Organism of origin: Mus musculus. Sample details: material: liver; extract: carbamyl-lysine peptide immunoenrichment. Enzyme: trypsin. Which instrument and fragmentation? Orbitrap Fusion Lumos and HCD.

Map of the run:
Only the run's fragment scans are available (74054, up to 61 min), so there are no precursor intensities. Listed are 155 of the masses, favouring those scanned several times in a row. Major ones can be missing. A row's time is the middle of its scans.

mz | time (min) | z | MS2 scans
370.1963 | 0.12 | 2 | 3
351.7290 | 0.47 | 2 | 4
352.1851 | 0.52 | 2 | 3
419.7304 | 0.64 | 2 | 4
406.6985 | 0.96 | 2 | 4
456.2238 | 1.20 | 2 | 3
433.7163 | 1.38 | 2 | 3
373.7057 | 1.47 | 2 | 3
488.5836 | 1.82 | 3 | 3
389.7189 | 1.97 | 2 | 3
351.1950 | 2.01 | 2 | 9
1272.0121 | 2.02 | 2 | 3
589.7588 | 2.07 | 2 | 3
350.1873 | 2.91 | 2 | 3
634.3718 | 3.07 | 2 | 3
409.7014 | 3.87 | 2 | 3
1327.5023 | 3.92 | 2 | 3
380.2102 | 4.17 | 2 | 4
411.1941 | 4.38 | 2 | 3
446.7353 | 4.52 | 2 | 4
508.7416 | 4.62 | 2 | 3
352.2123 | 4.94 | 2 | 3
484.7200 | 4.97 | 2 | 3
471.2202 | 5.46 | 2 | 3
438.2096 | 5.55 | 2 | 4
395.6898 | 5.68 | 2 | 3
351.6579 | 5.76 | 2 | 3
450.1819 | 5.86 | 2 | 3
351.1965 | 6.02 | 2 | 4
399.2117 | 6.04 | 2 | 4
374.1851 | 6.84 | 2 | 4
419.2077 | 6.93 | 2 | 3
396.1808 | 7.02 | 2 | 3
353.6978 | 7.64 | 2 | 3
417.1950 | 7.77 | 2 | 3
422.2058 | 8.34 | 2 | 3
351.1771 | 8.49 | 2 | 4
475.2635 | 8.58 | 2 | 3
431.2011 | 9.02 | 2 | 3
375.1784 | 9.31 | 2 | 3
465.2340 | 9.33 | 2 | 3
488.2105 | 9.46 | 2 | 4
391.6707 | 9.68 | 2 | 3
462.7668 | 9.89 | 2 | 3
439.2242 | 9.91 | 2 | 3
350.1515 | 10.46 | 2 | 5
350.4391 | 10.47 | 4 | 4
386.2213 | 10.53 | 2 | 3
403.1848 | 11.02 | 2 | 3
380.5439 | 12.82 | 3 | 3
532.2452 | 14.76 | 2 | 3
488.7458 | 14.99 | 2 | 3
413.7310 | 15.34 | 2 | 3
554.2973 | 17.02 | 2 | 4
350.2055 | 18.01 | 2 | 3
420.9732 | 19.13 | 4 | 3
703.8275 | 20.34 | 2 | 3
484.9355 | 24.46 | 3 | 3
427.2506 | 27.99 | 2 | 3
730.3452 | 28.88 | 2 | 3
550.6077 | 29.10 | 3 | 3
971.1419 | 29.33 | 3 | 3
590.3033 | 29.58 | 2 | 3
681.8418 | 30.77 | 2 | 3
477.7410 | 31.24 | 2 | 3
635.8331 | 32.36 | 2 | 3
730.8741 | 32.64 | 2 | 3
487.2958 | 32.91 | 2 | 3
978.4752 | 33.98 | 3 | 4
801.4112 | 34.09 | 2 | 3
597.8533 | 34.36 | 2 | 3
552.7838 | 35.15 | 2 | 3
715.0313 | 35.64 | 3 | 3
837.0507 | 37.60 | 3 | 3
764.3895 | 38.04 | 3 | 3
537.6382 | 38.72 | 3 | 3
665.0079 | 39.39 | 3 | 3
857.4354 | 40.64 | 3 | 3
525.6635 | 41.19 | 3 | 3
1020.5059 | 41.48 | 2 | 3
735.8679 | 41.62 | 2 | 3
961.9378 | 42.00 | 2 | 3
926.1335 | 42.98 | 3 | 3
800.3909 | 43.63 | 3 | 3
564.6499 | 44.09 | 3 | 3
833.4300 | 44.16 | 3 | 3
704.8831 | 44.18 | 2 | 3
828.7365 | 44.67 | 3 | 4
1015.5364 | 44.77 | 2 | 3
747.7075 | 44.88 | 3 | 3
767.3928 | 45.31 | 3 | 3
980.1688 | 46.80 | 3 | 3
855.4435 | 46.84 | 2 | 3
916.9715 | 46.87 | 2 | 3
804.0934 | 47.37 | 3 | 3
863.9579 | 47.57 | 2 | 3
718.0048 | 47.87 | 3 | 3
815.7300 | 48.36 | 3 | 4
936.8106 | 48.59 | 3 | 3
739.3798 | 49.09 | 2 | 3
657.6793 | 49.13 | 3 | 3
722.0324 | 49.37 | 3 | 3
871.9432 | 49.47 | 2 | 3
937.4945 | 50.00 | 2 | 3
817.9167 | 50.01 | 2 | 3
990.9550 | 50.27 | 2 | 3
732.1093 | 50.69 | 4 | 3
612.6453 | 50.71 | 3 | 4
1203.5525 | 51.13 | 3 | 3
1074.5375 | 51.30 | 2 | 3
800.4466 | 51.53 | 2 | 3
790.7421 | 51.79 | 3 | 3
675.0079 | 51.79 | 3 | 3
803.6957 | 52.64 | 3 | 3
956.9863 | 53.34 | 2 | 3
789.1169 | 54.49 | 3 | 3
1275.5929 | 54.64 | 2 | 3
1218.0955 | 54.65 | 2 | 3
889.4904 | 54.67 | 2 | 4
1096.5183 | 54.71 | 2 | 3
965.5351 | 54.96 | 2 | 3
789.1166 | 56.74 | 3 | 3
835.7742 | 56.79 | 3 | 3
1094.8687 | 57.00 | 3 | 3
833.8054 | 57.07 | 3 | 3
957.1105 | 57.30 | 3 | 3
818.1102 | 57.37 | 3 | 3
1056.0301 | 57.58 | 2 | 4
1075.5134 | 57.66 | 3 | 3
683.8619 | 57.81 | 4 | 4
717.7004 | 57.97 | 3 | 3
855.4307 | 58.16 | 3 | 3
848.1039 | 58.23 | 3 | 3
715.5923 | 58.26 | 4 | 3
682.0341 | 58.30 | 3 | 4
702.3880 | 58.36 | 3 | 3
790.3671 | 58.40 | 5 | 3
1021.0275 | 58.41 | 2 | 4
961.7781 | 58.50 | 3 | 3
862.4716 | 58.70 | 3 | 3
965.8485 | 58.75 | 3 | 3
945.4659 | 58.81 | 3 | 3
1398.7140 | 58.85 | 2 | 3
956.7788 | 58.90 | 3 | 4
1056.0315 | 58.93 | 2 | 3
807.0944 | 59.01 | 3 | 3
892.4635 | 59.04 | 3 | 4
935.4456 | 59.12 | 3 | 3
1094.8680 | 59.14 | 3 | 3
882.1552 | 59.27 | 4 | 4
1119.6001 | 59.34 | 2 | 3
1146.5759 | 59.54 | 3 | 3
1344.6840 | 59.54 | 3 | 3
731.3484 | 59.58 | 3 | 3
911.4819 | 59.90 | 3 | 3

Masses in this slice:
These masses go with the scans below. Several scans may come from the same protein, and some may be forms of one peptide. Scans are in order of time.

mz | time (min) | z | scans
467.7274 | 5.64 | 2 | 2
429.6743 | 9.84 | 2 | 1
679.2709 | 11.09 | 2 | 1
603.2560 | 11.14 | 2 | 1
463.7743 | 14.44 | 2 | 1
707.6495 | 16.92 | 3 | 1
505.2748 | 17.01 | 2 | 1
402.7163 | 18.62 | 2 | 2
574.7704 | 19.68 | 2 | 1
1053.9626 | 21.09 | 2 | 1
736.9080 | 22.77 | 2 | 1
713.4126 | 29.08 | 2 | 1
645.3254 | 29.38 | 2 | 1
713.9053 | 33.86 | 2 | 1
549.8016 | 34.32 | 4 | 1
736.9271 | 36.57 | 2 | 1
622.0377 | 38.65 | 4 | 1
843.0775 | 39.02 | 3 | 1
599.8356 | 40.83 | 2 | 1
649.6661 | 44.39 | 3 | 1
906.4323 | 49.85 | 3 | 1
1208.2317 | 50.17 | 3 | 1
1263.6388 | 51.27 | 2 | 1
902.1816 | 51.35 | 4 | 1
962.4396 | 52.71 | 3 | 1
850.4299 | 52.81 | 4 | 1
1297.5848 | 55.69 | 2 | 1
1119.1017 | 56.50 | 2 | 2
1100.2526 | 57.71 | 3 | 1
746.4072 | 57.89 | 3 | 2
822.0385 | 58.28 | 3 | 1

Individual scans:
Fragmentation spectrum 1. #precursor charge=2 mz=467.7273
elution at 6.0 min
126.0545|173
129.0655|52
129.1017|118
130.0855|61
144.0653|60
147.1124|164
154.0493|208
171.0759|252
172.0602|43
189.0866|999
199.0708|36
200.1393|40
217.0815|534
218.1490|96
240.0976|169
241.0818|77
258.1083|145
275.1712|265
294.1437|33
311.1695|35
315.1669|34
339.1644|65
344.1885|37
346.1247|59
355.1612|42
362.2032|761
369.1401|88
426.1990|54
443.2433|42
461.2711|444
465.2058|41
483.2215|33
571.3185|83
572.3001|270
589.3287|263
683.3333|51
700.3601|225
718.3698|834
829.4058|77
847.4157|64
Putative IDs: {"SEEQVSGAK": "high"}
Source protein: 2-hydroxyacyl-CoA lyase 1 (Hacl1, Q9QXE0)
Ions assigned: 129.0655 -> GA internal, 129.1017 -> y1-H2O, 130.0855 -> y1-NH3, 147.1124 -> y1, 189.0866 -> a2, 199.0708 -> b2-H2O, 200.1393 -> y2-H2O, 217.0815 -> b2, 218.1490 -> y2, 240.0976 -> EQ-H2O internal, 258.1083 -> EQ internal, 275.1712 -> y3, 315.1669 -> QVS internal, 344.1885 -> y4-H2O, 346.1247 -> b3, 362.2032 -> y4, 461.2711 -> y5, 571.3185 -> y6-H2O, 572.3001 -> y6-NH3, 589.3287 -> y6, 700.3601 -> y7-H2O, 718.3698 -> y7, 829.4058 -> y8-H2O, 847.4157 -> y8

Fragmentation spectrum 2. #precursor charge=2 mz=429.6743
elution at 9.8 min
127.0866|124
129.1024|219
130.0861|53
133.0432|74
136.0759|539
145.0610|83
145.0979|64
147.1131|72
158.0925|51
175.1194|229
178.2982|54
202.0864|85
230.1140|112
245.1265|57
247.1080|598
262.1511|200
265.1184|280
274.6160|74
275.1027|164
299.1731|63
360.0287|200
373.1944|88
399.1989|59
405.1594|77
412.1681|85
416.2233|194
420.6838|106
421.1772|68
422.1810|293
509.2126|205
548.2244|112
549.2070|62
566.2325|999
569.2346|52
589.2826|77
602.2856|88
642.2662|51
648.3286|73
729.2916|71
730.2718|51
Putative IDs: {"EYGSC[Carbamidomethyl]SR": "high"}
Source protein: Plectin (Plec, Q9QXS1)
Ions assigned: 133.0432 -> imm C(cam), 136.0759 -> imm Y, 145.0610 -> GS internal, 158.0925 -> y1-NH3, 175.1194 -> y1, 245.1265 -> y2-NH3, 262.1511 -> y2, 265.1184 -> a2, 274.6160 -> y5-H2O^2+, 275.1027 -> b2-H2O, 405.1594 -> y3-NH3, 422.1810 -> y3, 509.2126 -> y4, 548.2244 -> y5-H2O, 549.2070 -> y5-NH3, 566.2325 -> y5, 729.2916 -> y6

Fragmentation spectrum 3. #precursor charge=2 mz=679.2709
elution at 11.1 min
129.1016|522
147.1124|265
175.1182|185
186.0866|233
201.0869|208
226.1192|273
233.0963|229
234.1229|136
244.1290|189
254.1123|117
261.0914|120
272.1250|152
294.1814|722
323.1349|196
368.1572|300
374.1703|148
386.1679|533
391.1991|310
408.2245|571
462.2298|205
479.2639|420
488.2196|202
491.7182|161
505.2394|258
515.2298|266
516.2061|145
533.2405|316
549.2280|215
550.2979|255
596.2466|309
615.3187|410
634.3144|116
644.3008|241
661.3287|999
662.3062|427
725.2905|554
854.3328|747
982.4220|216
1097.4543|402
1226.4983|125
Putative IDs: {"MEDKEEC[Carbamidomethyl]SSSR": "high"}
Source protein: Protein deacetylase HDAC6 (Hdac6, Q9Z2V5)
Ions assigned: 175.1182 -> y1, 233.0963 -> a2, 261.0914 -> b2, 491.7182 -> y8^2+, 549.2280 -> y9^2+, 596.2466 -> y5, 725.2905 -> y6, 854.3328 -> y7, 982.4220 -> y8, 1097.4543 -> y9, 1226.4983 -> y10

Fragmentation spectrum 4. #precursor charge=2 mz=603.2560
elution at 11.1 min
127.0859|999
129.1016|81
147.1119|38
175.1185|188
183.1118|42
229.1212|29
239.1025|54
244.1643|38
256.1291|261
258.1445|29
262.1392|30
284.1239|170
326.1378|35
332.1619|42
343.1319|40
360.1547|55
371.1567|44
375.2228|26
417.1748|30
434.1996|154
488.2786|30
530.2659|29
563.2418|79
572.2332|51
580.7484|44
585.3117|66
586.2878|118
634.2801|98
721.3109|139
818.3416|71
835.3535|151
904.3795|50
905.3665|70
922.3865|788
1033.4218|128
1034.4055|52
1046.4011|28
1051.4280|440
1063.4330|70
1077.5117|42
Putative IDs: {"[Carbamidomethyl]-PESNSAEGSDR": "medium"}
Source protein: 2-hydroxyacyl-CoA lyase 1 (Hacl1, Q9QXE0), if the peptide is right
Ions assigned: 127.0859 -> a1, 175.1185 -> y1, 256.1291 -> a2, 284.1239 -> b2, 360.1547 -> y3-NH3, 371.1567 -> b3, 417.1748 -> y4-NH3, 434.1996 -> y4, 563.2418 -> y5, 572.2332 -> b5, 634.2801 -> y6, 721.3109 -> y7, 835.3535 -> y8, 904.3795 -> y9-H2O, 905.3665 -> y9-NH3, 922.3865 -> y9, 1033.4218 -> y10-H2O, 1034.4055 -> y10-NH3, 1051.4280 -> y10

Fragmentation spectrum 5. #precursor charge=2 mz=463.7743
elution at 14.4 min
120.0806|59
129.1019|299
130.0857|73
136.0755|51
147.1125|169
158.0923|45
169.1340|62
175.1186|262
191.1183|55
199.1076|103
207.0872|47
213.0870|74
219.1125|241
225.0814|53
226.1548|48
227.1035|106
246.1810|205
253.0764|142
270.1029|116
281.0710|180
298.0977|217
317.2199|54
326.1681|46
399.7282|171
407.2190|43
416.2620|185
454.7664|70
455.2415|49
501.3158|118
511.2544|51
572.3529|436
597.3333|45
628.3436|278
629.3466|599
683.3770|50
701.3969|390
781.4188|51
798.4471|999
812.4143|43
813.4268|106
Putative IDs: {"KPEAGGVIR": "high"}
Source protein: Large ribosomal subunit protein uL11m (Mrpl11, Q9CQF0)
Ions assigned: 158.0923 -> y1-NH3, 175.1186 -> y1, 199.1076 -> PE-CO internal, 226.1548 -> b2, 227.1035 -> PE internal, 399.7282 -> y8^2+, 454.7664 -> p-H2O^2+, 501.3158 -> y5, 511.2544 -> PEAGGV internal, 572.3529 -> y6, 701.3969 -> y7, 781.4188 -> y8-NH3, 798.4471 -> y8

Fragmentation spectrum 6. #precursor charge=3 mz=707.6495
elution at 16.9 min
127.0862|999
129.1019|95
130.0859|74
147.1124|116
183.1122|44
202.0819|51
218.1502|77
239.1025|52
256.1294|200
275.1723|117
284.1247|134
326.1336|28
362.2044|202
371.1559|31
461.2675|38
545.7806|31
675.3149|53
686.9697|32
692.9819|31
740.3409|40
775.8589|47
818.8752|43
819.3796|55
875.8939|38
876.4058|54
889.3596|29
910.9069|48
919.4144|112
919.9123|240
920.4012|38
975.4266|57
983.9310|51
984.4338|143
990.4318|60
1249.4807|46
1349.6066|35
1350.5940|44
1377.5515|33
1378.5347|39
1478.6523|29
Compared with scan 1, the neutral mass is about 1186.49 Da heavier. Recurring here: that scan's y1, y2, y3, y4 and y5.
Putative IDs: {"[Carbamidomethyl]-PESNSAEGSDRSEEQVSGAK": "fairly high"}
Source protein: 2-hydroxyacyl-CoA lyase 1 (Hacl1, Q9QXE0)
Ions assigned: 127.0862 -> a1, 129.1019 -> y1-H2O, 130.0859 -> y1-NH3, 147.1124 -> y1, 202.0819 -> SN internal, 218.1502 -> y2, 256.1294 -> a2, 275.1723 -> y3, 284.1247 -> b2, 362.2044 -> y4, 371.1559 -> b3, 461.2675 -> y5, 545.7806 -> y10^2+, 675.3149 -> y13^2+, 818.8752 -> y16^2+, 819.3796 -> y16^2+ 13C, 875.8939 -> y17^2+, 910.9069 -> y18-NH3^2+, 919.4144 -> y18^2+, 919.9123 -> y18^2+ 13C, 975.4266 -> y19-NH3^2+, 983.9310 -> y19^2+, 1349.6066 -> y13, 1478.6523 -> y14

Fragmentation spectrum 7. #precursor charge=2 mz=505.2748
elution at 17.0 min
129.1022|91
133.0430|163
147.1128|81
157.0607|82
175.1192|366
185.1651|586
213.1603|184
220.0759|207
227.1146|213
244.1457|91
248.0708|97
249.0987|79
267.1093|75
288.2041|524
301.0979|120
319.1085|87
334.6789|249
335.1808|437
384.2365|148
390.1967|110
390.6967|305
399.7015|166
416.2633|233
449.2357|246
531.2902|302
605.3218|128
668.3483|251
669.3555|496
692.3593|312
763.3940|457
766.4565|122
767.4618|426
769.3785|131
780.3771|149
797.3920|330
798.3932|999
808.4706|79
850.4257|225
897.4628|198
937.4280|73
Putative IDs: {"LVEHDQLR": "high"}
Source protein: Antigen peptide transporter 2 (Tap2, P36371)
Ions assigned: 175.1192 -> y1, 185.1651 -> a2, 213.1603 -> b2, 288.2041 -> y2, 334.6789 -> y5^2+, 390.1967 -> y6-H2O^2+, 416.2633 -> y3, 531.2902 -> y4, 668.3483 -> y5, 797.3920 -> y6

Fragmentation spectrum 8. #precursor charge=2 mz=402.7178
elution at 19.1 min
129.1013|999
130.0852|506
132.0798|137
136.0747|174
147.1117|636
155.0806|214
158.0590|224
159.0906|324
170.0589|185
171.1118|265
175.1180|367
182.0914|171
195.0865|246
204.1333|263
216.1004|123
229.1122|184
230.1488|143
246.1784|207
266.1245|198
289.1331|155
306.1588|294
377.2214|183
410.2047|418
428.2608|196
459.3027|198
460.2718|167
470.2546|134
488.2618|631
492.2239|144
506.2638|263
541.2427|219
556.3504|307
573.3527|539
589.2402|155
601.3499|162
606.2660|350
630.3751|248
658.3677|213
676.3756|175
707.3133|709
Putative IDs: {"QAVEMVK": "high"}
Source protein: Heat shock 70 kDa protein 13 (Hspa13, Q8BM72)
Ions assigned: 129.1013 -> y1-H2O, 130.0852 -> y1-NH3, 147.1117 -> y1, 182.0914 -> b2-H2O, 246.1784 -> y2, 377.2214 -> y3, 410.2047 -> b4-H2O, 488.2618 -> y4-H2O, 506.2638 -> y4, 541.2427 -> b5-H2O, 658.3677 -> y6-H2O, 676.3756 -> y6

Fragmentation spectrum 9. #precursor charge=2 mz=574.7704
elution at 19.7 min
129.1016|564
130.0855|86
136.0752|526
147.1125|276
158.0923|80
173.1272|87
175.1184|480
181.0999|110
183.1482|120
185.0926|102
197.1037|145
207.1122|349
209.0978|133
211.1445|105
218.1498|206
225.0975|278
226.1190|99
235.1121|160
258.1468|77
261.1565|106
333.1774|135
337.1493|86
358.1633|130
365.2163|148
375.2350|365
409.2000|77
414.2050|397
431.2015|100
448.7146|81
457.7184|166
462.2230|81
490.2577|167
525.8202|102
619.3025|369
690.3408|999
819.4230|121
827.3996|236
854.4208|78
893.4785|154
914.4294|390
Putative IDs: {"AYSHAEDSIR": "high"}
Source protein: 2-hydroxyacyl-CoA lyase 1 (Hacl1, Q9QXE0)
Ions assigned: 136.0752 -> imm Y, 158.0923 -> y1-NH3, 175.1184 -> y1, 197.1037 -> SH-CO internal, 207.1122 -> a2, 225.0975 -> SH internal, 375.2350 -> y3, 414.2050 -> y7^2+, 448.7146 -> y8-H2O^2+, 457.7184 -> y8^2+, 490.2577 -> y4, 619.3025 -> y5, 690.3408 -> y6, 827.3996 -> y7, 914.4294 -> y8

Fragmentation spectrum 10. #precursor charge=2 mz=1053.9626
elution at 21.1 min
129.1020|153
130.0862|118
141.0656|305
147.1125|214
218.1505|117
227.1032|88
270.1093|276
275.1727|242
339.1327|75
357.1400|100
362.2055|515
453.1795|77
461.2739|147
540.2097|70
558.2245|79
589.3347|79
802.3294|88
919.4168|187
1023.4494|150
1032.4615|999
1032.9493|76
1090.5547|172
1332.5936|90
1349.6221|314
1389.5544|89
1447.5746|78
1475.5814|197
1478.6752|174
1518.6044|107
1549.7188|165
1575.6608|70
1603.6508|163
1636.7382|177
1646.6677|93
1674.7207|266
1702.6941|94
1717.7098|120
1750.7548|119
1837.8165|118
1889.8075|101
Putative IDs: {"[Carbamyl]-PESNSAEGSDRSEEQVSGAK": "low"}
Source protein: 2-hydroxyacyl-CoA lyase 1 (Hacl1, Q9QXE0), if the peptide is right
Ions assigned: 129.1020 -> y1-H2O, 130.0862 -> y1-NH3, 141.0656 -> b1, 147.1125 -> y1, 218.1505 -> y2, 270.1093 -> b2, 275.1727 -> y3, 339.1327 -> b3-H2O, 357.1400 -> b3, 362.2055 -> y4, 453.1795 -> b4-H2O, 461.2739 -> y5, 540.2097 -> b5-H2O, 558.2245 -> b5, 589.3347 -> y6, 919.4168 -> y18^2+, 1090.5547 -> y10, 1332.5936 -> y13-NH3, 1349.6221 -> y13, 1389.5544 -> b13, 1478.6752 -> y14, 1518.6044 -> b14, 1549.7188 -> y15, 1636.7382 -> y16, 1646.6677 -> b15, 1750.7548 -> y17, 1837.8165 -> y18, 1889.8075 -> b18

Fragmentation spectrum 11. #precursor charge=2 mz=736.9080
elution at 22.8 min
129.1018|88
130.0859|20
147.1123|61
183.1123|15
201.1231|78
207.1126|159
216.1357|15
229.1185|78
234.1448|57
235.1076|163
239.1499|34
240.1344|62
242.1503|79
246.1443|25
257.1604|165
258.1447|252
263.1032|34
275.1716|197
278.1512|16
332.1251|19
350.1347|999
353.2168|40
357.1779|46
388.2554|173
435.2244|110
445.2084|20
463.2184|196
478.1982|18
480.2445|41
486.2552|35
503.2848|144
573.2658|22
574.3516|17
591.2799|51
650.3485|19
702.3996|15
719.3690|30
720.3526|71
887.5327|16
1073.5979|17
Putative IDs: {"ISAQDAK[Carbamidomethyl]QAGLVSK": "low"}
Source protein: Enoyl-CoA hydratase, mitochondrial (Echs1, Q8BH95), if the peptide is right
Ions assigned: 129.1018 -> y1-H2O, 130.0859 -> y1-NH3, 147.1123 -> y1, 183.1123 -> b2-H2O, 201.1231 -> b2, 216.1357 -> y2-H2O, 234.1448 -> y2, 574.3516 -> y6, 887.5327 -> y8, 1073.5979 -> y10

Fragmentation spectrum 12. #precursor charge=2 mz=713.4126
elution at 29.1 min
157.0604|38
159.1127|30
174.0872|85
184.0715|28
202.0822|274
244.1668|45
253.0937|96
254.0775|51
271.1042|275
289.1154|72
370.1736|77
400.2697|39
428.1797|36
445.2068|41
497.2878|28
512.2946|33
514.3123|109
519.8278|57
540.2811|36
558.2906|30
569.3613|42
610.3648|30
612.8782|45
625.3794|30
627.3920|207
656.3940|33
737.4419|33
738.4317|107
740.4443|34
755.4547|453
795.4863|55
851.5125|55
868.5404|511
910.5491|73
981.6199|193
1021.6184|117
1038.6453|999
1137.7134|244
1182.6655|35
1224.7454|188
Putative IDs: {"NSSVGLIQLNRPK": "high"}
Source protein: Enoyl-CoA hydratase, mitochondrial (Echs1, Q8BH95)
Ions assigned: 174.0872 -> a2, 184.0715 -> b2-H2O, 202.0822 -> b2, 244.1668 -> y2, 271.1042 -> b3-H2O, 289.1154 -> b3, 370.1736 -> b4-H2O, 400.2697 -> y3, 428.1797 -> b5-NH3, 445.2068 -> b5, 497.2878 -> y4-NH3, 512.2946 -> QLNR internal, 514.3123 -> y4, 519.8278 -> y9^2+, 540.2811 -> b6-H2O, 558.2906 -> b6, 569.3613 -> y10^2+, 610.3648 -> y5-NH3, 612.8782 -> y11^2+, 627.3920 -> y5, 656.3940 -> y12^2+, 738.4317 -> y6-NH3, 755.4547 -> y6, 851.5125 -> y7-NH3, 868.5404 -> y7, 981.6199 -> y8, 1021.6184 -> y9-NH3, 1038.6453 -> y9, 1137.7134 -> y10, 1182.6655 -> b11, 1224.7454 -> y11

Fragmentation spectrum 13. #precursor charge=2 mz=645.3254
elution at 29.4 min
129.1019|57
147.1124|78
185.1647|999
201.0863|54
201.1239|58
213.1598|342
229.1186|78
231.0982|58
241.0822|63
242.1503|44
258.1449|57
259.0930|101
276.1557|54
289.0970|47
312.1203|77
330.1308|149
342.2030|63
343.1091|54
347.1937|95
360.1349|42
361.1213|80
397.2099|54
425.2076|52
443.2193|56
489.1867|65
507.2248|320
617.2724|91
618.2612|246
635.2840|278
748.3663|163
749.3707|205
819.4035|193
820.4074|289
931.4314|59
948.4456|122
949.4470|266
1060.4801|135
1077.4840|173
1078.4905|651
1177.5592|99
Putative IDs: {"LVEEAIQC[Carbamidomethyl]AEK": "high"}
Source protein: Enoyl-CoA hydratase, mitochondrial (Echs1, Q8BH95)
Ions assigned: 129.1019 -> y1-H2O, 147.1124 -> y1, 185.1647 -> a2, 201.0863 -> EA internal, 201.1239 -> VE-CO internal, 213.1598 -> b2, 229.1186 -> VE internal, 231.0982 -> EE-CO internal, 241.0822 -> EE-H2O internal, 242.1503 -> IQ internal, 258.1449 -> y2-H2O, 259.0930 -> EE internal, 276.1557 -> y2, 289.0970 -> QC[Carbamidomethyl] internal, 312.1203 -> EEA-H2O internal, 330.1308 -> EEA internal, 342.2030 -> b3, 347.1937 -> y3, 360.1349 -> QC[Carbamidomethyl]A internal, 507.2248 -> y4, 617.2724 -> y5-H2O, 618.2612 -> y5-NH3, 635.2840 -> y5, 748.3663 -> y6, 819.4035 -> y7, 948.4456 -> y8, 1077.4840 -> y9

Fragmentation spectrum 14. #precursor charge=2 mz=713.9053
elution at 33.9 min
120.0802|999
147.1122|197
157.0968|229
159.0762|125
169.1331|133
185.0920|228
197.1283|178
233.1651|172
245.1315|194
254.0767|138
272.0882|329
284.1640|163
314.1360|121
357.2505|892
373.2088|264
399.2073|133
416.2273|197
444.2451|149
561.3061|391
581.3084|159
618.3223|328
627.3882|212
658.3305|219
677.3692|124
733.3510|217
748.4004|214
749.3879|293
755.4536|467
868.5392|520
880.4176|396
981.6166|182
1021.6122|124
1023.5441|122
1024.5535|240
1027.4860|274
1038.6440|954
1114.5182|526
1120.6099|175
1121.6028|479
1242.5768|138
Relative to scan 12, this peptide measures about 0.99 Da heavier. Shared peaks include that scan's y5, y6, y7, y8 and y9.
Putative IDs: {"N[Deamidated]SSVGLIQLNRPK": "fairly high"}
Source protein: Enoyl-CoA hydratase, mitochondrial (Echs1, Q8BH95)
Ions assigned: 147.1122 -> y1, 272.0882 -> b3-H2O, 627.3882 -> y5, 755.4536 -> y6, 868.5392 -> y7, 981.6166 -> y8, 1021.6122 -> y9-NH3, 1038.6440 -> y9

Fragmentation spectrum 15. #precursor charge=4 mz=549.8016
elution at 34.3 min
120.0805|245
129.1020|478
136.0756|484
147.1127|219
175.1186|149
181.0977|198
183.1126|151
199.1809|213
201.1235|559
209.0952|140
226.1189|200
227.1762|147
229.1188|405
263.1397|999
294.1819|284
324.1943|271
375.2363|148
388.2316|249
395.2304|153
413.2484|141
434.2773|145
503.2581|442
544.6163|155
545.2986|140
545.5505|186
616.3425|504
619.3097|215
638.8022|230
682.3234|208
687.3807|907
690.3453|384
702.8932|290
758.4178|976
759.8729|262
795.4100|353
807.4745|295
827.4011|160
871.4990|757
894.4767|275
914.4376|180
Against scan 9, the neutral mass is about 1047.65 Da heavier. The peaks in common include scan 9's y1, y3, y5, y6, y7 and y8.
Putative IDs: {"QPLLIIGK[Carbamidomethyl]GAAYSHAEDSIR": "medium"}
Source protein: 2-hydroxyacyl-CoA lyase 1 (Hacl1, Q9QXE0), if the peptide is right
Ions assigned: 136.0756 -> imm Y, 175.1186 -> y1, 209.0952 -> b2-NH3, 226.1189 -> b2, 375.2363 -> y3, 434.2773 -> b4-H2O, 544.6163 -> y15^3+, 545.2986 -> p-H2O^4+, 545.5505 -> p-NH3^4+, 619.3097 -> y5, 638.8022 -> y12^2+, 690.3453 -> y6, 759.8729 -> y14^2+, 827.4011 -> y7, 914.4376 -> y8

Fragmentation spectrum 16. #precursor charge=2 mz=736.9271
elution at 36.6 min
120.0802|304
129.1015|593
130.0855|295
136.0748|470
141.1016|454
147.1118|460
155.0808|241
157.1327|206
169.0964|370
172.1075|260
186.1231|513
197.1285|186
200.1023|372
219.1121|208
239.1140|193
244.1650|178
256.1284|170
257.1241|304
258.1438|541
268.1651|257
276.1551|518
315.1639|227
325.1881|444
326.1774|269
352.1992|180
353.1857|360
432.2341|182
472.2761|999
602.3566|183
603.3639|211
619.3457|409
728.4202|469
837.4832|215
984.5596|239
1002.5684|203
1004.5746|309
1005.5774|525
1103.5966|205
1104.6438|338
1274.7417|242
Putative IDs: {"QAGLVSK[Carbamidomethyl]IFPVEK": "medium"}
Source protein: Enoyl-CoA hydratase, mitochondrial (Echs1, Q8BH95), if the peptide is right
Ions assigned: 120.0802 -> imm F, 129.1015 -> y1-H2O, 130.0855 -> y1-NH3, 147.1118 -> y1, 172.1075 -> a2, 197.1285 -> PV internal, 200.1023 -> b2, 239.1140 -> b3-H2O, 257.1241 -> b3, 258.1438 -> y2-H2O, 276.1551 -> y2, 352.1992 -> b4-H2O, 353.1857 -> b4-NH3, 472.2761 -> y4, 619.3457 -> y5, 728.4202 -> p-NH3^2+, 837.4832 -> b8-NH3, 984.5596 -> b9-NH3, 1004.5746 -> y8

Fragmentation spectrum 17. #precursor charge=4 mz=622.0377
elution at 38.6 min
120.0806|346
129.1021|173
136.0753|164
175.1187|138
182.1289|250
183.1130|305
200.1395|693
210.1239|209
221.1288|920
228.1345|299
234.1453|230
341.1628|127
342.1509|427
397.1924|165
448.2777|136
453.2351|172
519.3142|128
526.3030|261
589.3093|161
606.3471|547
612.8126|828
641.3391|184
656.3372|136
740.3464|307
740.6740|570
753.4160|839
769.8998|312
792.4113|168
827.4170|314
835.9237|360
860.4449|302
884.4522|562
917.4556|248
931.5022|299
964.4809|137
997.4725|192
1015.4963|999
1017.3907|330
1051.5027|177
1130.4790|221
Putative IDs: {"TFQDC[Carbamidomethyl]YSSK[Carbamidomethyl]FLSHWDHITR": "medium"}
Source protein: Enoyl-CoA hydratase, mitochondrial (Echs1, Q8BH95), if the peptide is right
Ions assigned: 120.0806 -> imm F, 136.0753 -> imm Y, 175.1187 -> y1, 221.1288 -> a2, 526.3030 -> y4, 641.3391 -> y5, 656.3372 -> y10^2+, 792.4113 -> y12^2+, 827.4170 -> y6, 835.9237 -> y13^2+, 917.4556 -> y14^2+, 964.4809 -> y7, 997.4725 -> y15^2+, 1051.5027 -> y8

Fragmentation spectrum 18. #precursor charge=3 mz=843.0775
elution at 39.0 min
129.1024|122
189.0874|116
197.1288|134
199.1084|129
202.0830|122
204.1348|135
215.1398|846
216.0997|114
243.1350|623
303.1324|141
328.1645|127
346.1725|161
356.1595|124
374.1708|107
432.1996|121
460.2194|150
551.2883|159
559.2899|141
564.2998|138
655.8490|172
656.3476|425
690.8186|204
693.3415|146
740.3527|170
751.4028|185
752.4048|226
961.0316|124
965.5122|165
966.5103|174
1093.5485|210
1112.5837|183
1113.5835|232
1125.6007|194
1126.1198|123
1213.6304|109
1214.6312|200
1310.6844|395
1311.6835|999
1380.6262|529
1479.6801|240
Putative IDs: {"ELLESNFTLVGDDGTNKEATSTGK via the M+1 peak": "medium", "ELLESN[Deamidated]FTLVGDDGTNKEATSTGK": "very low"}
Deamidation and a 13C precursor both add about 1 Da.
Source protein: PAT complex subunit CCDC47 (Ccdc47, Q9D024)
Ions assigned for the first candidate: 129.1024 -> y1-H2O, 204.1348 -> y2, 215.1398 -> a2, 243.1350 -> b2, 564.2998 -> y6, 690.8186 -> y14^2+, 693.3415 -> y7, 740.3527 -> y15^2+, 1093.5485 -> y11, 1380.6262 -> y14, 1479.6801 -> y15

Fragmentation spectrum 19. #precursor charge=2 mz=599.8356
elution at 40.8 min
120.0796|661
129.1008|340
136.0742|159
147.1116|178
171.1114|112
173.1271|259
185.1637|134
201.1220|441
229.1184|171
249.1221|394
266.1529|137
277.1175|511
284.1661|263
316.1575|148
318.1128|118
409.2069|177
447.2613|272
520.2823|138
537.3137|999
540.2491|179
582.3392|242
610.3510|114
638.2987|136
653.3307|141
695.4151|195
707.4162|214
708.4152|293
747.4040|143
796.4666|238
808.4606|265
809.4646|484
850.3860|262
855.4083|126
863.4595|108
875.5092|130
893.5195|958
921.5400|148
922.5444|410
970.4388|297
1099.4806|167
Putative IDs: not identified

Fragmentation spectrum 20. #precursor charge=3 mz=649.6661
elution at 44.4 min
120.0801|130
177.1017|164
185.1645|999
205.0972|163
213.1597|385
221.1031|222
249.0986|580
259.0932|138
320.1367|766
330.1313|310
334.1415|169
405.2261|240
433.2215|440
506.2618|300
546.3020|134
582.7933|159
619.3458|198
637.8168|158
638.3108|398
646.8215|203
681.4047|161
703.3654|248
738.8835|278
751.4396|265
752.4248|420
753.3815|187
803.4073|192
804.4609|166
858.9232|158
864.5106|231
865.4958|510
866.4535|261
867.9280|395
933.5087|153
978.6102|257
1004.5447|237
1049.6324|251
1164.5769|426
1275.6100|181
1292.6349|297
Relative to scan 13, this peptide measures about 657.34 Da heavier. Recurring here: scan 13's b2. Moved by the same mass: scan 13's y1 to 804.4609 (y7 here), y2 to 933.5087 (y8 here), y3 to 1004.5447 (y9 here), y4 to 1164.5769 (y10 here), y5 to 1292.6349 (y11 here).
Putative IDs: {"LVEEAIQC[Carbamidomethyl]AEK[Carbamidomethyl]IASNSK": "fairly high"}
Source protein: Enoyl-CoA hydratase, mitochondrial (Echs1, Q8BH95)
Ions assigned: 185.1645 -> a2, 213.1597 -> b2, 259.0932 -> EE internal, 330.1313 -> EEA internal, 506.2618 -> y5, 582.7933 -> y10^2+, 619.3458 -> y6, 637.8168 -> y11-H2O^2+, 638.3108 -> y11-NH3^2+, 646.8215 -> y11^2+, 703.3654 -> y12^2+, 738.8835 -> y13^2+, 803.4073 -> y14^2+, 804.4609 -> y7, 858.9232 -> y15-H2O^2+, 867.9280 -> y15^2+, 933.5087 -> y8, 1004.5447 -> y9, 1164.5769 -> y10, 1275.6100 -> y11-NH3, 1292.6349 -> y11

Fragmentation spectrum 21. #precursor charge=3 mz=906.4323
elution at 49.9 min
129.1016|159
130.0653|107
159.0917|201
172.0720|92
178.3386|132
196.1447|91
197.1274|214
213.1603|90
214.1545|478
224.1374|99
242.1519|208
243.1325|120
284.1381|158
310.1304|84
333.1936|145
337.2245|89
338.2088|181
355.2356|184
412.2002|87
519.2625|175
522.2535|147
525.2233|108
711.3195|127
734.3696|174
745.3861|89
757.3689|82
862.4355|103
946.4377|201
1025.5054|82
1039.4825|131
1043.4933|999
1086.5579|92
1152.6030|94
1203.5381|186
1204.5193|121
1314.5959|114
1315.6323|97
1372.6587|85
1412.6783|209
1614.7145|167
Putative IDs: {"QLLEQFDKTPWQC[Carbamidomethyl]PPDSQWWK": "fairly high"}
Source protein: 2-hydroxyacyl-CoA lyase 1 (Hacl1, Q9QXE0)
Ions assigned: 129.1016 -> y1-H2O, 159.0917 -> imm W, 214.1545 -> a2, 224.1374 -> b2-H2O, 242.1519 -> b2, 284.1381 -> PW internal, 333.1936 -> y2, 337.2245 -> b3-H2O, 338.2088 -> b3-NH3, 355.2356 -> b3, 412.2002 -> PWQ internal, 519.2625 -> y3, 522.2535 -> y8^2+, 734.3696 -> y5, 946.4377 -> y7, 1043.4933 -> y8, 1086.5579 -> b9-NH3, 1203.5381 -> y9, 1614.7145 -> y12

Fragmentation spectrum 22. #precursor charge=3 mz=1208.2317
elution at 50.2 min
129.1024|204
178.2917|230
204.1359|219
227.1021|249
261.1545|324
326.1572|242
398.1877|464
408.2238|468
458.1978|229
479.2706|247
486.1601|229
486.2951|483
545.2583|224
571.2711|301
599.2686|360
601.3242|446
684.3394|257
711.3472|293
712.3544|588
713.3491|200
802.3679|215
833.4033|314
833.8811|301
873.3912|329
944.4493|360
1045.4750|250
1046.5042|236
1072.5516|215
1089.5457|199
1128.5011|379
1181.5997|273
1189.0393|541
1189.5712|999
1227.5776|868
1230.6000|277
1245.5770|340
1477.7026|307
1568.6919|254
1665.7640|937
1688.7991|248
Putative IDs: {"M[Oxidation]LHFQEAATTVPPMC[Carbamidomethyl]LLPN[Deamidated]SHYEQVMTAFGGK": "low", "M[Oxidation]LHFQEAATTVPPMC[Carbamidomethyl]LLPNSHYEQVMTAFGGK via the M+1 peak": "very low"}
Deamidation and a 13C precursor both add about 1 Da.
Source protein: 2-hydroxyacyl-CoA lyase 1 (Hacl1, Q9QXE0)
Ions assigned for the first candidate: 129.1024 -> y1-H2O, 204.1359 -> y2, 261.1545 -> y3, 326.1572 -> PPM internal, 398.1877 -> b3, 408.2238 -> y4, 479.2706 -> y5, 545.2583 -> b4, 599.2686 -> PPMC[Carbamidomethyl]L internal, 711.3472 -> y7, 712.3544 -> PPMC[Carbamidomethyl]LL internal, 802.3679 -> b6, 833.8811 -> y15^2+, 873.3912 -> b7, 1045.4750 -> b9, 1128.5011 -> b10-H2O, 1181.5997 -> b11-CH4SO, 1189.5712 -> y21^2+, 1227.5776 -> b11-H2O, 1230.6000 -> y11, 1245.5770 -> b11

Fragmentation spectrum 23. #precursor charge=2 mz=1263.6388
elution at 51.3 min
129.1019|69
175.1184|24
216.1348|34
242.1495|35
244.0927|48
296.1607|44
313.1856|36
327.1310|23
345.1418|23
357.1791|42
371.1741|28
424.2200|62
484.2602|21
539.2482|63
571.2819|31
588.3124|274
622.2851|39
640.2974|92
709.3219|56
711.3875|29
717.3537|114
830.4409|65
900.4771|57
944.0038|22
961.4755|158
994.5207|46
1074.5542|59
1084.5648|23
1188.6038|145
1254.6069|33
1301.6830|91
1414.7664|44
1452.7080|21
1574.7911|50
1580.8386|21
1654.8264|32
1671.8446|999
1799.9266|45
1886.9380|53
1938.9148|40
Putative IDs: {"[Gln->pyro-Glu]-QALQDTSKPC[Carbamidomethyl]LLNIMIEPQSTR": "high"}
Source protein: 2-hydroxyacyl-CoA lyase 1 (Hacl1, Q9QXE0)
Ions assigned: 175.1184 -> y1, 216.1348 -> SK internal, 242.1495 -> LQ internal, 244.0927 -> QD internal, 296.1607 -> b3, 313.1856 -> ALQ internal, 327.1310 -> QDT-H2O internal, 345.1418 -> QDT internal, 357.1791 -> LQD internal, 371.1741 -> PC[Carbamidomethyl]L internal, 424.2200 -> b4, 484.2602 -> PC[Carbamidomethyl]LL internal, 539.2482 -> b5, 571.2819 -> y5-NH3, 588.3124 -> y5, 622.2851 -> b6-H2O, 640.2974 -> b6, 709.3219 -> b7-H2O, 711.3875 -> PC[Carbamidomethyl]LLNI internal, 717.3537 -> y6, 830.4409 -> y7, 900.4771 -> y15^2+, 944.0038 -> y16^2+, 961.4755 -> y8, 994.5207 -> y17^2+, 1074.5542 -> y9, 1188.6038 -> y10, 1301.6830 -> y11, 1414.7664 -> y12, 1452.7080 -> b13, 1574.7911 -> y13, 1654.8264 -> y14-NH3, 1671.8446 -> y14, 1799.9266 -> y15

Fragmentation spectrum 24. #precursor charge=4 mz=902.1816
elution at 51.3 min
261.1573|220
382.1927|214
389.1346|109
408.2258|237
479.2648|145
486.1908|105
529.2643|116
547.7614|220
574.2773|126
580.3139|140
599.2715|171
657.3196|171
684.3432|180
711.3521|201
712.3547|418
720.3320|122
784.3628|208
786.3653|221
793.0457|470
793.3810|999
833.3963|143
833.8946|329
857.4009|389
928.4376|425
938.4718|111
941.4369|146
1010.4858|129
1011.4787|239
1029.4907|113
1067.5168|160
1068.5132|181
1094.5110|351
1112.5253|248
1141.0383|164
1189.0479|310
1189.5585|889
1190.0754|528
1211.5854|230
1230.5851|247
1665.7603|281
Putative IDs: {"MLHFQEAATTVPPMC[Carbamidomethyl]LLPNSHYEQVMTAFGGK": "high"}
Source protein: 2-hydroxyacyl-CoA lyase 1 (Hacl1, Q9QXE0)
Ions assigned: 261.1573 -> y3, 382.1927 -> b3, 389.1346 -> PMC[Carbamidomethyl] internal, 408.2258 -> y4, 479.2648 -> y5, 529.2643 -> b4, 580.3139 -> y6, 599.2715 -> PPMC[Carbamidomethyl]L internal, 657.3196 -> b5, 711.3521 -> y7, 712.3547 -> b13^2+, 786.3653 -> b6, 793.0457 -> y21^3+, 793.3810 -> y8-NH3, 833.3963 -> y15^2+, 857.4009 -> b7, 928.4376 -> b8, 938.4718 -> y9, 1010.4858 -> b18-H2O^2+, 1011.4787 -> b9-H2O, 1029.4907 -> b9, 1067.5168 -> y10, 1068.5132 -> y10 13C, 1112.5253 -> b10-H2O, 1189.0479 -> y21^2+, 1211.5854 -> b11-H2O, 1230.5851 -> y11, 1665.7603 -> y15

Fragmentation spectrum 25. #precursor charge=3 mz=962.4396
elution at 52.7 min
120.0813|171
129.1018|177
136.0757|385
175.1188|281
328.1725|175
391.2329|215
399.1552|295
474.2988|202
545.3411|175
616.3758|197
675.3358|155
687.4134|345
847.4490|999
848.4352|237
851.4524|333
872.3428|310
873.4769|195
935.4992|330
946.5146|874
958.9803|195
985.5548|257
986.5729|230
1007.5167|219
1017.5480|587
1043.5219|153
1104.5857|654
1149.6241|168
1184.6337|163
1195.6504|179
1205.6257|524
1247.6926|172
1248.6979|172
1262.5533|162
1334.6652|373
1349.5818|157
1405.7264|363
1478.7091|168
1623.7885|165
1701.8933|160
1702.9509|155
Putative IDs: {"YKEC[Carbamidomethyl]C[Carbamidomethyl]MPPPVSMAETSAVC[Carbamidomethyl]AAASVLR": "high"}
Source protein: 2-hydroxyacyl-CoA lyase 1 (Hacl1, Q9QXE0)
Ions assigned: 136.0757 -> imm Y, 175.1188 -> y1, 391.2329 -> PPPV internal, 474.2988 -> y4, 545.3411 -> y5, 616.3758 -> y6, 687.4134 -> y7, 847.4490 -> y8, 946.5146 -> y9, 958.9803 -> y19^2+, 1007.5167 -> y20^2+, 1017.5480 -> y10, 1104.5857 -> y11, 1205.6257 -> y12, 1262.5533 -> b10, 1334.6652 -> y13, 1349.5818 -> b11, 1405.7264 -> y14, 1623.7885 -> y16

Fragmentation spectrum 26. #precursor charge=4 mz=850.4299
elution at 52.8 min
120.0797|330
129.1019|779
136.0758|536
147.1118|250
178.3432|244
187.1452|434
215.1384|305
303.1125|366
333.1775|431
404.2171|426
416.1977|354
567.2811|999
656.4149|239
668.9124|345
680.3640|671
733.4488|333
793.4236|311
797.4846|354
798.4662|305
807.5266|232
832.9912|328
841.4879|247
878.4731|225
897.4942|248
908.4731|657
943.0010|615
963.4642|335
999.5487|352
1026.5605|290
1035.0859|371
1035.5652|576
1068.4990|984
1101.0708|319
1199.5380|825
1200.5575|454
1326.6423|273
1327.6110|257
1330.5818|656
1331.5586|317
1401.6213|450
Putative IDs: {"VKKPVIAAVNGYALGGGC[Carbamidomethyl]ELAMMC[Carbamidomethyl]DIIYAGEK": "fairly high"}
Source protein: Enoyl-CoA hydratase, mitochondrial (Echs1, Q8BH95)
Ions assigned: 129.1019 -> y1-H2O, 136.0758 -> imm Y, 147.1118 -> y1, 333.1775 -> y3, 404.2171 -> y4, 567.2811 -> y5, 680.3640 -> y6, 798.4662 -> b17^2+, 878.4731 -> b18^2+, 908.4731 -> y8, 943.0010 -> b19^2+, 999.5487 -> b20^2+, 1026.5605 -> b21-NH3^2+, 1068.4990 -> y9, 1199.5380 -> y10, 1330.5818 -> y11, 1401.6213 -> y12

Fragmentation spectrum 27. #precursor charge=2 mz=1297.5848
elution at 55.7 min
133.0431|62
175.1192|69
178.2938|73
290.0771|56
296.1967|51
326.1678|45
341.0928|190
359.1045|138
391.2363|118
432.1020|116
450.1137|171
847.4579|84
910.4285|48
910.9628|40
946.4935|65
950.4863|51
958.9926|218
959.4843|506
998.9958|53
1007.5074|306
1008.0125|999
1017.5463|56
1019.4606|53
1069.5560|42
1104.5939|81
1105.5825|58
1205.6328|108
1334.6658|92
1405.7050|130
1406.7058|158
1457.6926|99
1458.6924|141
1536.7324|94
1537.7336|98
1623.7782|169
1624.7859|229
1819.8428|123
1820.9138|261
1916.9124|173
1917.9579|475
Relative to scan 25, the neutral mass is about 291.14 Da lighter. Recurring here: scan 25's y10, y11, y12, y13, y14, y16, y19^2+ and y20^2+.
Putative IDs: {"EC[Carbamidomethyl]C[Carbamidomethyl]MPPPVSMAETSAVC[Carbamidomethyl]AAASVLR": "high"}
Source protein: 2-hydroxyacyl-CoA lyase 1 (Hacl1, Q9QXE0)
Ions assigned: 133.0431 -> imm C(cam), 175.1192 -> y1, 290.0771 -> b2, 391.2363 -> PPPV internal, 432.1020 -> b3-H2O, 450.1137 -> b3, 847.4579 -> y8, 950.4863 -> y19-NH3^2+, 958.9926 -> y19^2+, 998.9958 -> y20-NH3^2+, 1007.5074 -> y20^2+, 1017.5463 -> y10, 1104.5939 -> y11, 1205.6328 -> y12, 1334.6658 -> y13, 1405.7050 -> y14, 1406.7058 -> y14 13C, 1536.7324 -> y15, 1537.7336 -> y15 13C, 1623.7782 -> y16, 1624.7859 -> y16 13C

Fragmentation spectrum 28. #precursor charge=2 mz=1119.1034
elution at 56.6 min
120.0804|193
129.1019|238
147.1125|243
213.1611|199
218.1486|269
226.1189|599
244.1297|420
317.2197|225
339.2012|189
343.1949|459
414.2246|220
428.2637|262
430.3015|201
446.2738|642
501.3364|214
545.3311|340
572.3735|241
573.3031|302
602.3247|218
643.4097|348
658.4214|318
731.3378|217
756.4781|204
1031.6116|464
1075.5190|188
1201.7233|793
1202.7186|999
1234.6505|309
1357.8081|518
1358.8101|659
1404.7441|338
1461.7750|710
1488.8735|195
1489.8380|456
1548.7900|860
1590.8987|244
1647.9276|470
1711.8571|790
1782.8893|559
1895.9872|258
Putative IDs: {"LDAGSFGTMGVGLGFAIAAALVAK": "fairly high"}
Source protein: 2-hydroxyacyl-CoA lyase 1 (Hacl1, Q9QXE0)
Ions assigned: 120.0804 -> imm F, 129.1019 -> y1-H2O, 147.1125 -> y1, 218.1486 -> y2, 317.2197 -> y3, 430.3015 -> y4, 501.3364 -> y5, 572.3735 -> y6, 643.4097 -> y7, 731.3378 -> b8-H2O, 1031.6116 -> y11, 1201.7233 -> y13, 1202.7186 -> y13 13C, 1357.8081 -> y15, 1358.8101 -> y15 13C, 1488.8735 -> y16

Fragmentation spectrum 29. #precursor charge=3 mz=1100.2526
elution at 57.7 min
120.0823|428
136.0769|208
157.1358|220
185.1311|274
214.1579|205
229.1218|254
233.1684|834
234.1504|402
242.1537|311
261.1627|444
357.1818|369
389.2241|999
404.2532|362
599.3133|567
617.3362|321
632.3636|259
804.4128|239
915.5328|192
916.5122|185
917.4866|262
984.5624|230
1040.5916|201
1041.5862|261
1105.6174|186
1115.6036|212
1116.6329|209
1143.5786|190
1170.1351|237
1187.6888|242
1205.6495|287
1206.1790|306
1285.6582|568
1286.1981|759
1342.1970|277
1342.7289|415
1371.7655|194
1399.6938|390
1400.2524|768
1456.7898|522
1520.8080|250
Putative IDs: {"FIQIDIC[Carbamidomethyl]AEELGNNVRPSVILLGDIDAVSK": "fairly high"}
Source protein: 2-hydroxyacyl-CoA lyase 1 (Hacl1, Q9QXE0)
Ions assigned: 120.0823 -> imm F, 233.1684 -> a2, 234.1504 -> y2, 261.1627 -> b2, 357.1818 -> QID internal, 389.2241 -> b3, 404.2532 -> y4, 599.3133 -> b5-H2O, 617.3362 -> b5, 632.3636 -> y6, 804.4128 -> y8, 917.4866 -> y9, 1040.5916 -> y20^2+

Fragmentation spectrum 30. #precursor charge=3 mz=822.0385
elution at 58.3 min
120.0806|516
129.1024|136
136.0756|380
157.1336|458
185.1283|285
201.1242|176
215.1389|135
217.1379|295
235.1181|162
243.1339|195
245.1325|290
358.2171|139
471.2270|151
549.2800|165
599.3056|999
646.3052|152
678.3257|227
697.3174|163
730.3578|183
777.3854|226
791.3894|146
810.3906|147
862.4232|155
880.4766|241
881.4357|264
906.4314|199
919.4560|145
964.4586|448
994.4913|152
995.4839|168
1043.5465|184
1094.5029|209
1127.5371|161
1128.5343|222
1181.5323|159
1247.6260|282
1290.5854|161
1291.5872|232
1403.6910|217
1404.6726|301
Putative IDs: {"VIC[Carbamidomethyl]VEGDSAFGFSGMEVETIC[Carbamidomethyl]R via the M+1 peak": "fairly high"}
Source protein: 2-hydroxyacyl-CoA lyase 1 (Hacl1, Q9QXE0)
Ions assigned: 120.0806 -> imm F, 549.2800 -> y4, 678.3257 -> y5, 777.3854 -> y6, 906.4314 -> y7, 1094.5029 -> y9, 1181.5323 -> y10

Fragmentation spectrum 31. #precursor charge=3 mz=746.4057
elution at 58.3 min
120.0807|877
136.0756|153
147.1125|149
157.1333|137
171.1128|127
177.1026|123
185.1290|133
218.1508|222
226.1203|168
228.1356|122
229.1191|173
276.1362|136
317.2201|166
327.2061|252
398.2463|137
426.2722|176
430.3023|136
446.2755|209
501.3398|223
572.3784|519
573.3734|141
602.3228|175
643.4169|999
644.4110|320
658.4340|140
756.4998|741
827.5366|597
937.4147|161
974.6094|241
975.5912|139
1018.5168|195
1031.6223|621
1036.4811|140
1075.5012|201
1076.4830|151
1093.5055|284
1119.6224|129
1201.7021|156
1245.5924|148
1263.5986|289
The same neutral mass as scan 28, in a different charge state, but 2 min later. The peaks in common include scan 28's y1, y2, y3, y4, y5, y6, y7 and y11.
Putative IDs: {"LDAGSFGTMGVGLGFAIAAALVAK": "high"}
Source protein: 2-hydroxyacyl-CoA lyase 1 (Hacl1, Q9QXE0)
Ions assigned: 120.0807 -> imm F, 147.1125 -> y1, 157.1333 -> AI-CO internal, 171.1128 -> GL internal, 185.1290 -> AI internal, 218.1508 -> y2, 228.1356 -> GLG internal, 229.1191 -> b2, 276.1362 -> GFA internal, 317.2201 -> y3, 327.2061 -> GVGL internal, 430.3023 -> y4, 501.3398 -> y5, 572.3784 -> y6, 643.4169 -> y7, 756.4998 -> y8, 827.5366 -> y9, 937.4147 -> b10, 974.6094 -> y10, 1031.6223 -> y11, 1036.4811 -> b11, 1075.5012 -> b12-H2O, 1093.5055 -> b12, 1245.5924 -> b14-H2O, 1263.5986 -> b14

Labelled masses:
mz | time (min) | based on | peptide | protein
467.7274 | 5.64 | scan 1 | SEEQVSGAK | Hacl1
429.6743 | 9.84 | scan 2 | EYGSC[Carbamidomethyl]SR | Plec
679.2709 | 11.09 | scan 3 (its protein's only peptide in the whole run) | MEDKEEC[Carbamidomethyl]SSSR | Hdac6 (rests on one peptide)
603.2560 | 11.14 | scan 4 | [Carbamidomethyl]-PESNSAEGSDR (uncertain) | Hacl1, if the peptide is right
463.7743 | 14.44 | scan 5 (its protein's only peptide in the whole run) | KPEAGGVIR | Mrpl11 (rests on one peptide)
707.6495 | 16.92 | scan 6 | [Carbamidomethyl]-PESNSAEGSDRSEEQVSGAK | Hacl1
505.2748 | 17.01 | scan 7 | LVEHDQLR | Tap2
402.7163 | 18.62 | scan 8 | QAVEMVK | Hspa13
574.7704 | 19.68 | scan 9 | AYSHAEDSIR | Hacl1
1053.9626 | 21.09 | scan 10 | [Carbamyl]-PESNSAEGSDRSEEQVSGAK (only a guess) | Hacl1, if the peptide is right
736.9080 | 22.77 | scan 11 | ISAQDAK[Carbamidomethyl]QAGLVSK (only a guess) | Echs1, if the peptide is right
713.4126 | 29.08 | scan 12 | NSSVGLIQLNRPK | Echs1
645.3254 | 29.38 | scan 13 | LVEEAIQC[Carbamidomethyl]AEK | Echs1
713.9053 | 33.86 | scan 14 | N[Deamidated]SSVGLIQLNRPK | Echs1
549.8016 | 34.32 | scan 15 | QPLLIIGK[Carbamidomethyl]GAAYSHAEDSIR (uncertain) | Hacl1, if the peptide is right
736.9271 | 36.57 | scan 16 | QAGLVSK[Carbamidomethyl]IFPVEK (uncertain) | Echs1, if the peptide is right
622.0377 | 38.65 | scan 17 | TFQDC[Carbamidomethyl]YSSK[Carbamidomethyl]FLSHWDHITR (uncertain) | Echs1, if the peptide is right
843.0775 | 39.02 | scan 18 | ELLESNFTLVGDDGTNKEATSTGK via the M+1 peak (uncertain) | Ccdc47
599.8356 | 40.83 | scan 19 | unlabelled | -
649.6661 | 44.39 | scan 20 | LVEEAIQC[Carbamidomethyl]AEK[Carbamidomethyl]IASNSK | Echs1
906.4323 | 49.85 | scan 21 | QLLEQFDKTPWQC[Carbamidomethyl]PPDSQWWK | Hacl1
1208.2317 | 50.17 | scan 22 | M[Oxidation]LHFQEAATTVPPMC[Carbamidomethyl]LLPN[Deamidated]SHYEQVMTAFGGK (uncertain) | Hacl1
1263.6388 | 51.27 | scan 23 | [Gln->pyro-Glu]-QALQDTSKPC[Carbamidomethyl]LLNIMIEPQSTR | Hacl1
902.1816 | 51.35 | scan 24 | MLHFQEAATTVPPMC[Carbamidomethyl]LLPNSHYEQVMTAFGGK | Hacl1
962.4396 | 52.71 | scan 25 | YKEC[Carbamidomethyl]C[Carbamidomethyl]MPPPVSMAETSAVC[Carbamidomethyl]AAASVLR | Hacl1
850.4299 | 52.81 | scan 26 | VKKPVIAAVNGYALGGGC[Carbamidomethyl]ELAMMC[Carbamidomethyl]DIIYAGEK | Echs1
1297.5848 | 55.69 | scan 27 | EC[Carbamidomethyl]C[Carbamidomethyl]MPPPVSMAETSAVC[Carbamidomethyl]AAASVLR | Hacl1
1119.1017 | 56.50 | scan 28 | LDAGSFGTMGVGLGFAIAAALVAK | Hacl1
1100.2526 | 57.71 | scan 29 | FIQIDIC[Carbamidomethyl]AEELGNNVRPSVILLGDIDAVSK | Hacl1
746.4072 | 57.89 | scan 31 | LDAGSFGTMGVGLGFAIAAALVAK | Hacl1
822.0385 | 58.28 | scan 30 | VIC[Carbamidomethyl]VEGDSAFGFSGMEVETIC[Carbamidomethyl]R via the M+1 peak | Hacl1

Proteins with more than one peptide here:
- Scans 1, 6, 9, 21, 22, 23, 24, 25, 27, 28, 29, 30 and 31: 11 peptides of 2-hydroxyacyl-CoA lyase 1 (Hacl1, Q9QXE0). These scans cover residues 2-21, 189-214, 228-237, 304-354, 421-444, 452-473, 500-531 and 547-568 of its 581 residues. Scans 4, 10 and 15 may belong here too.
- Scans 12, 13, 14, 20 and 26: 4 peptides of Enoyl-CoA hydratase, mitochondrial (Echs1, Q8BH95). These scans cover residues 44-56, 126-157 and 218-234 of its 290 residues. Scans 11, 16 and 17 may belong here too.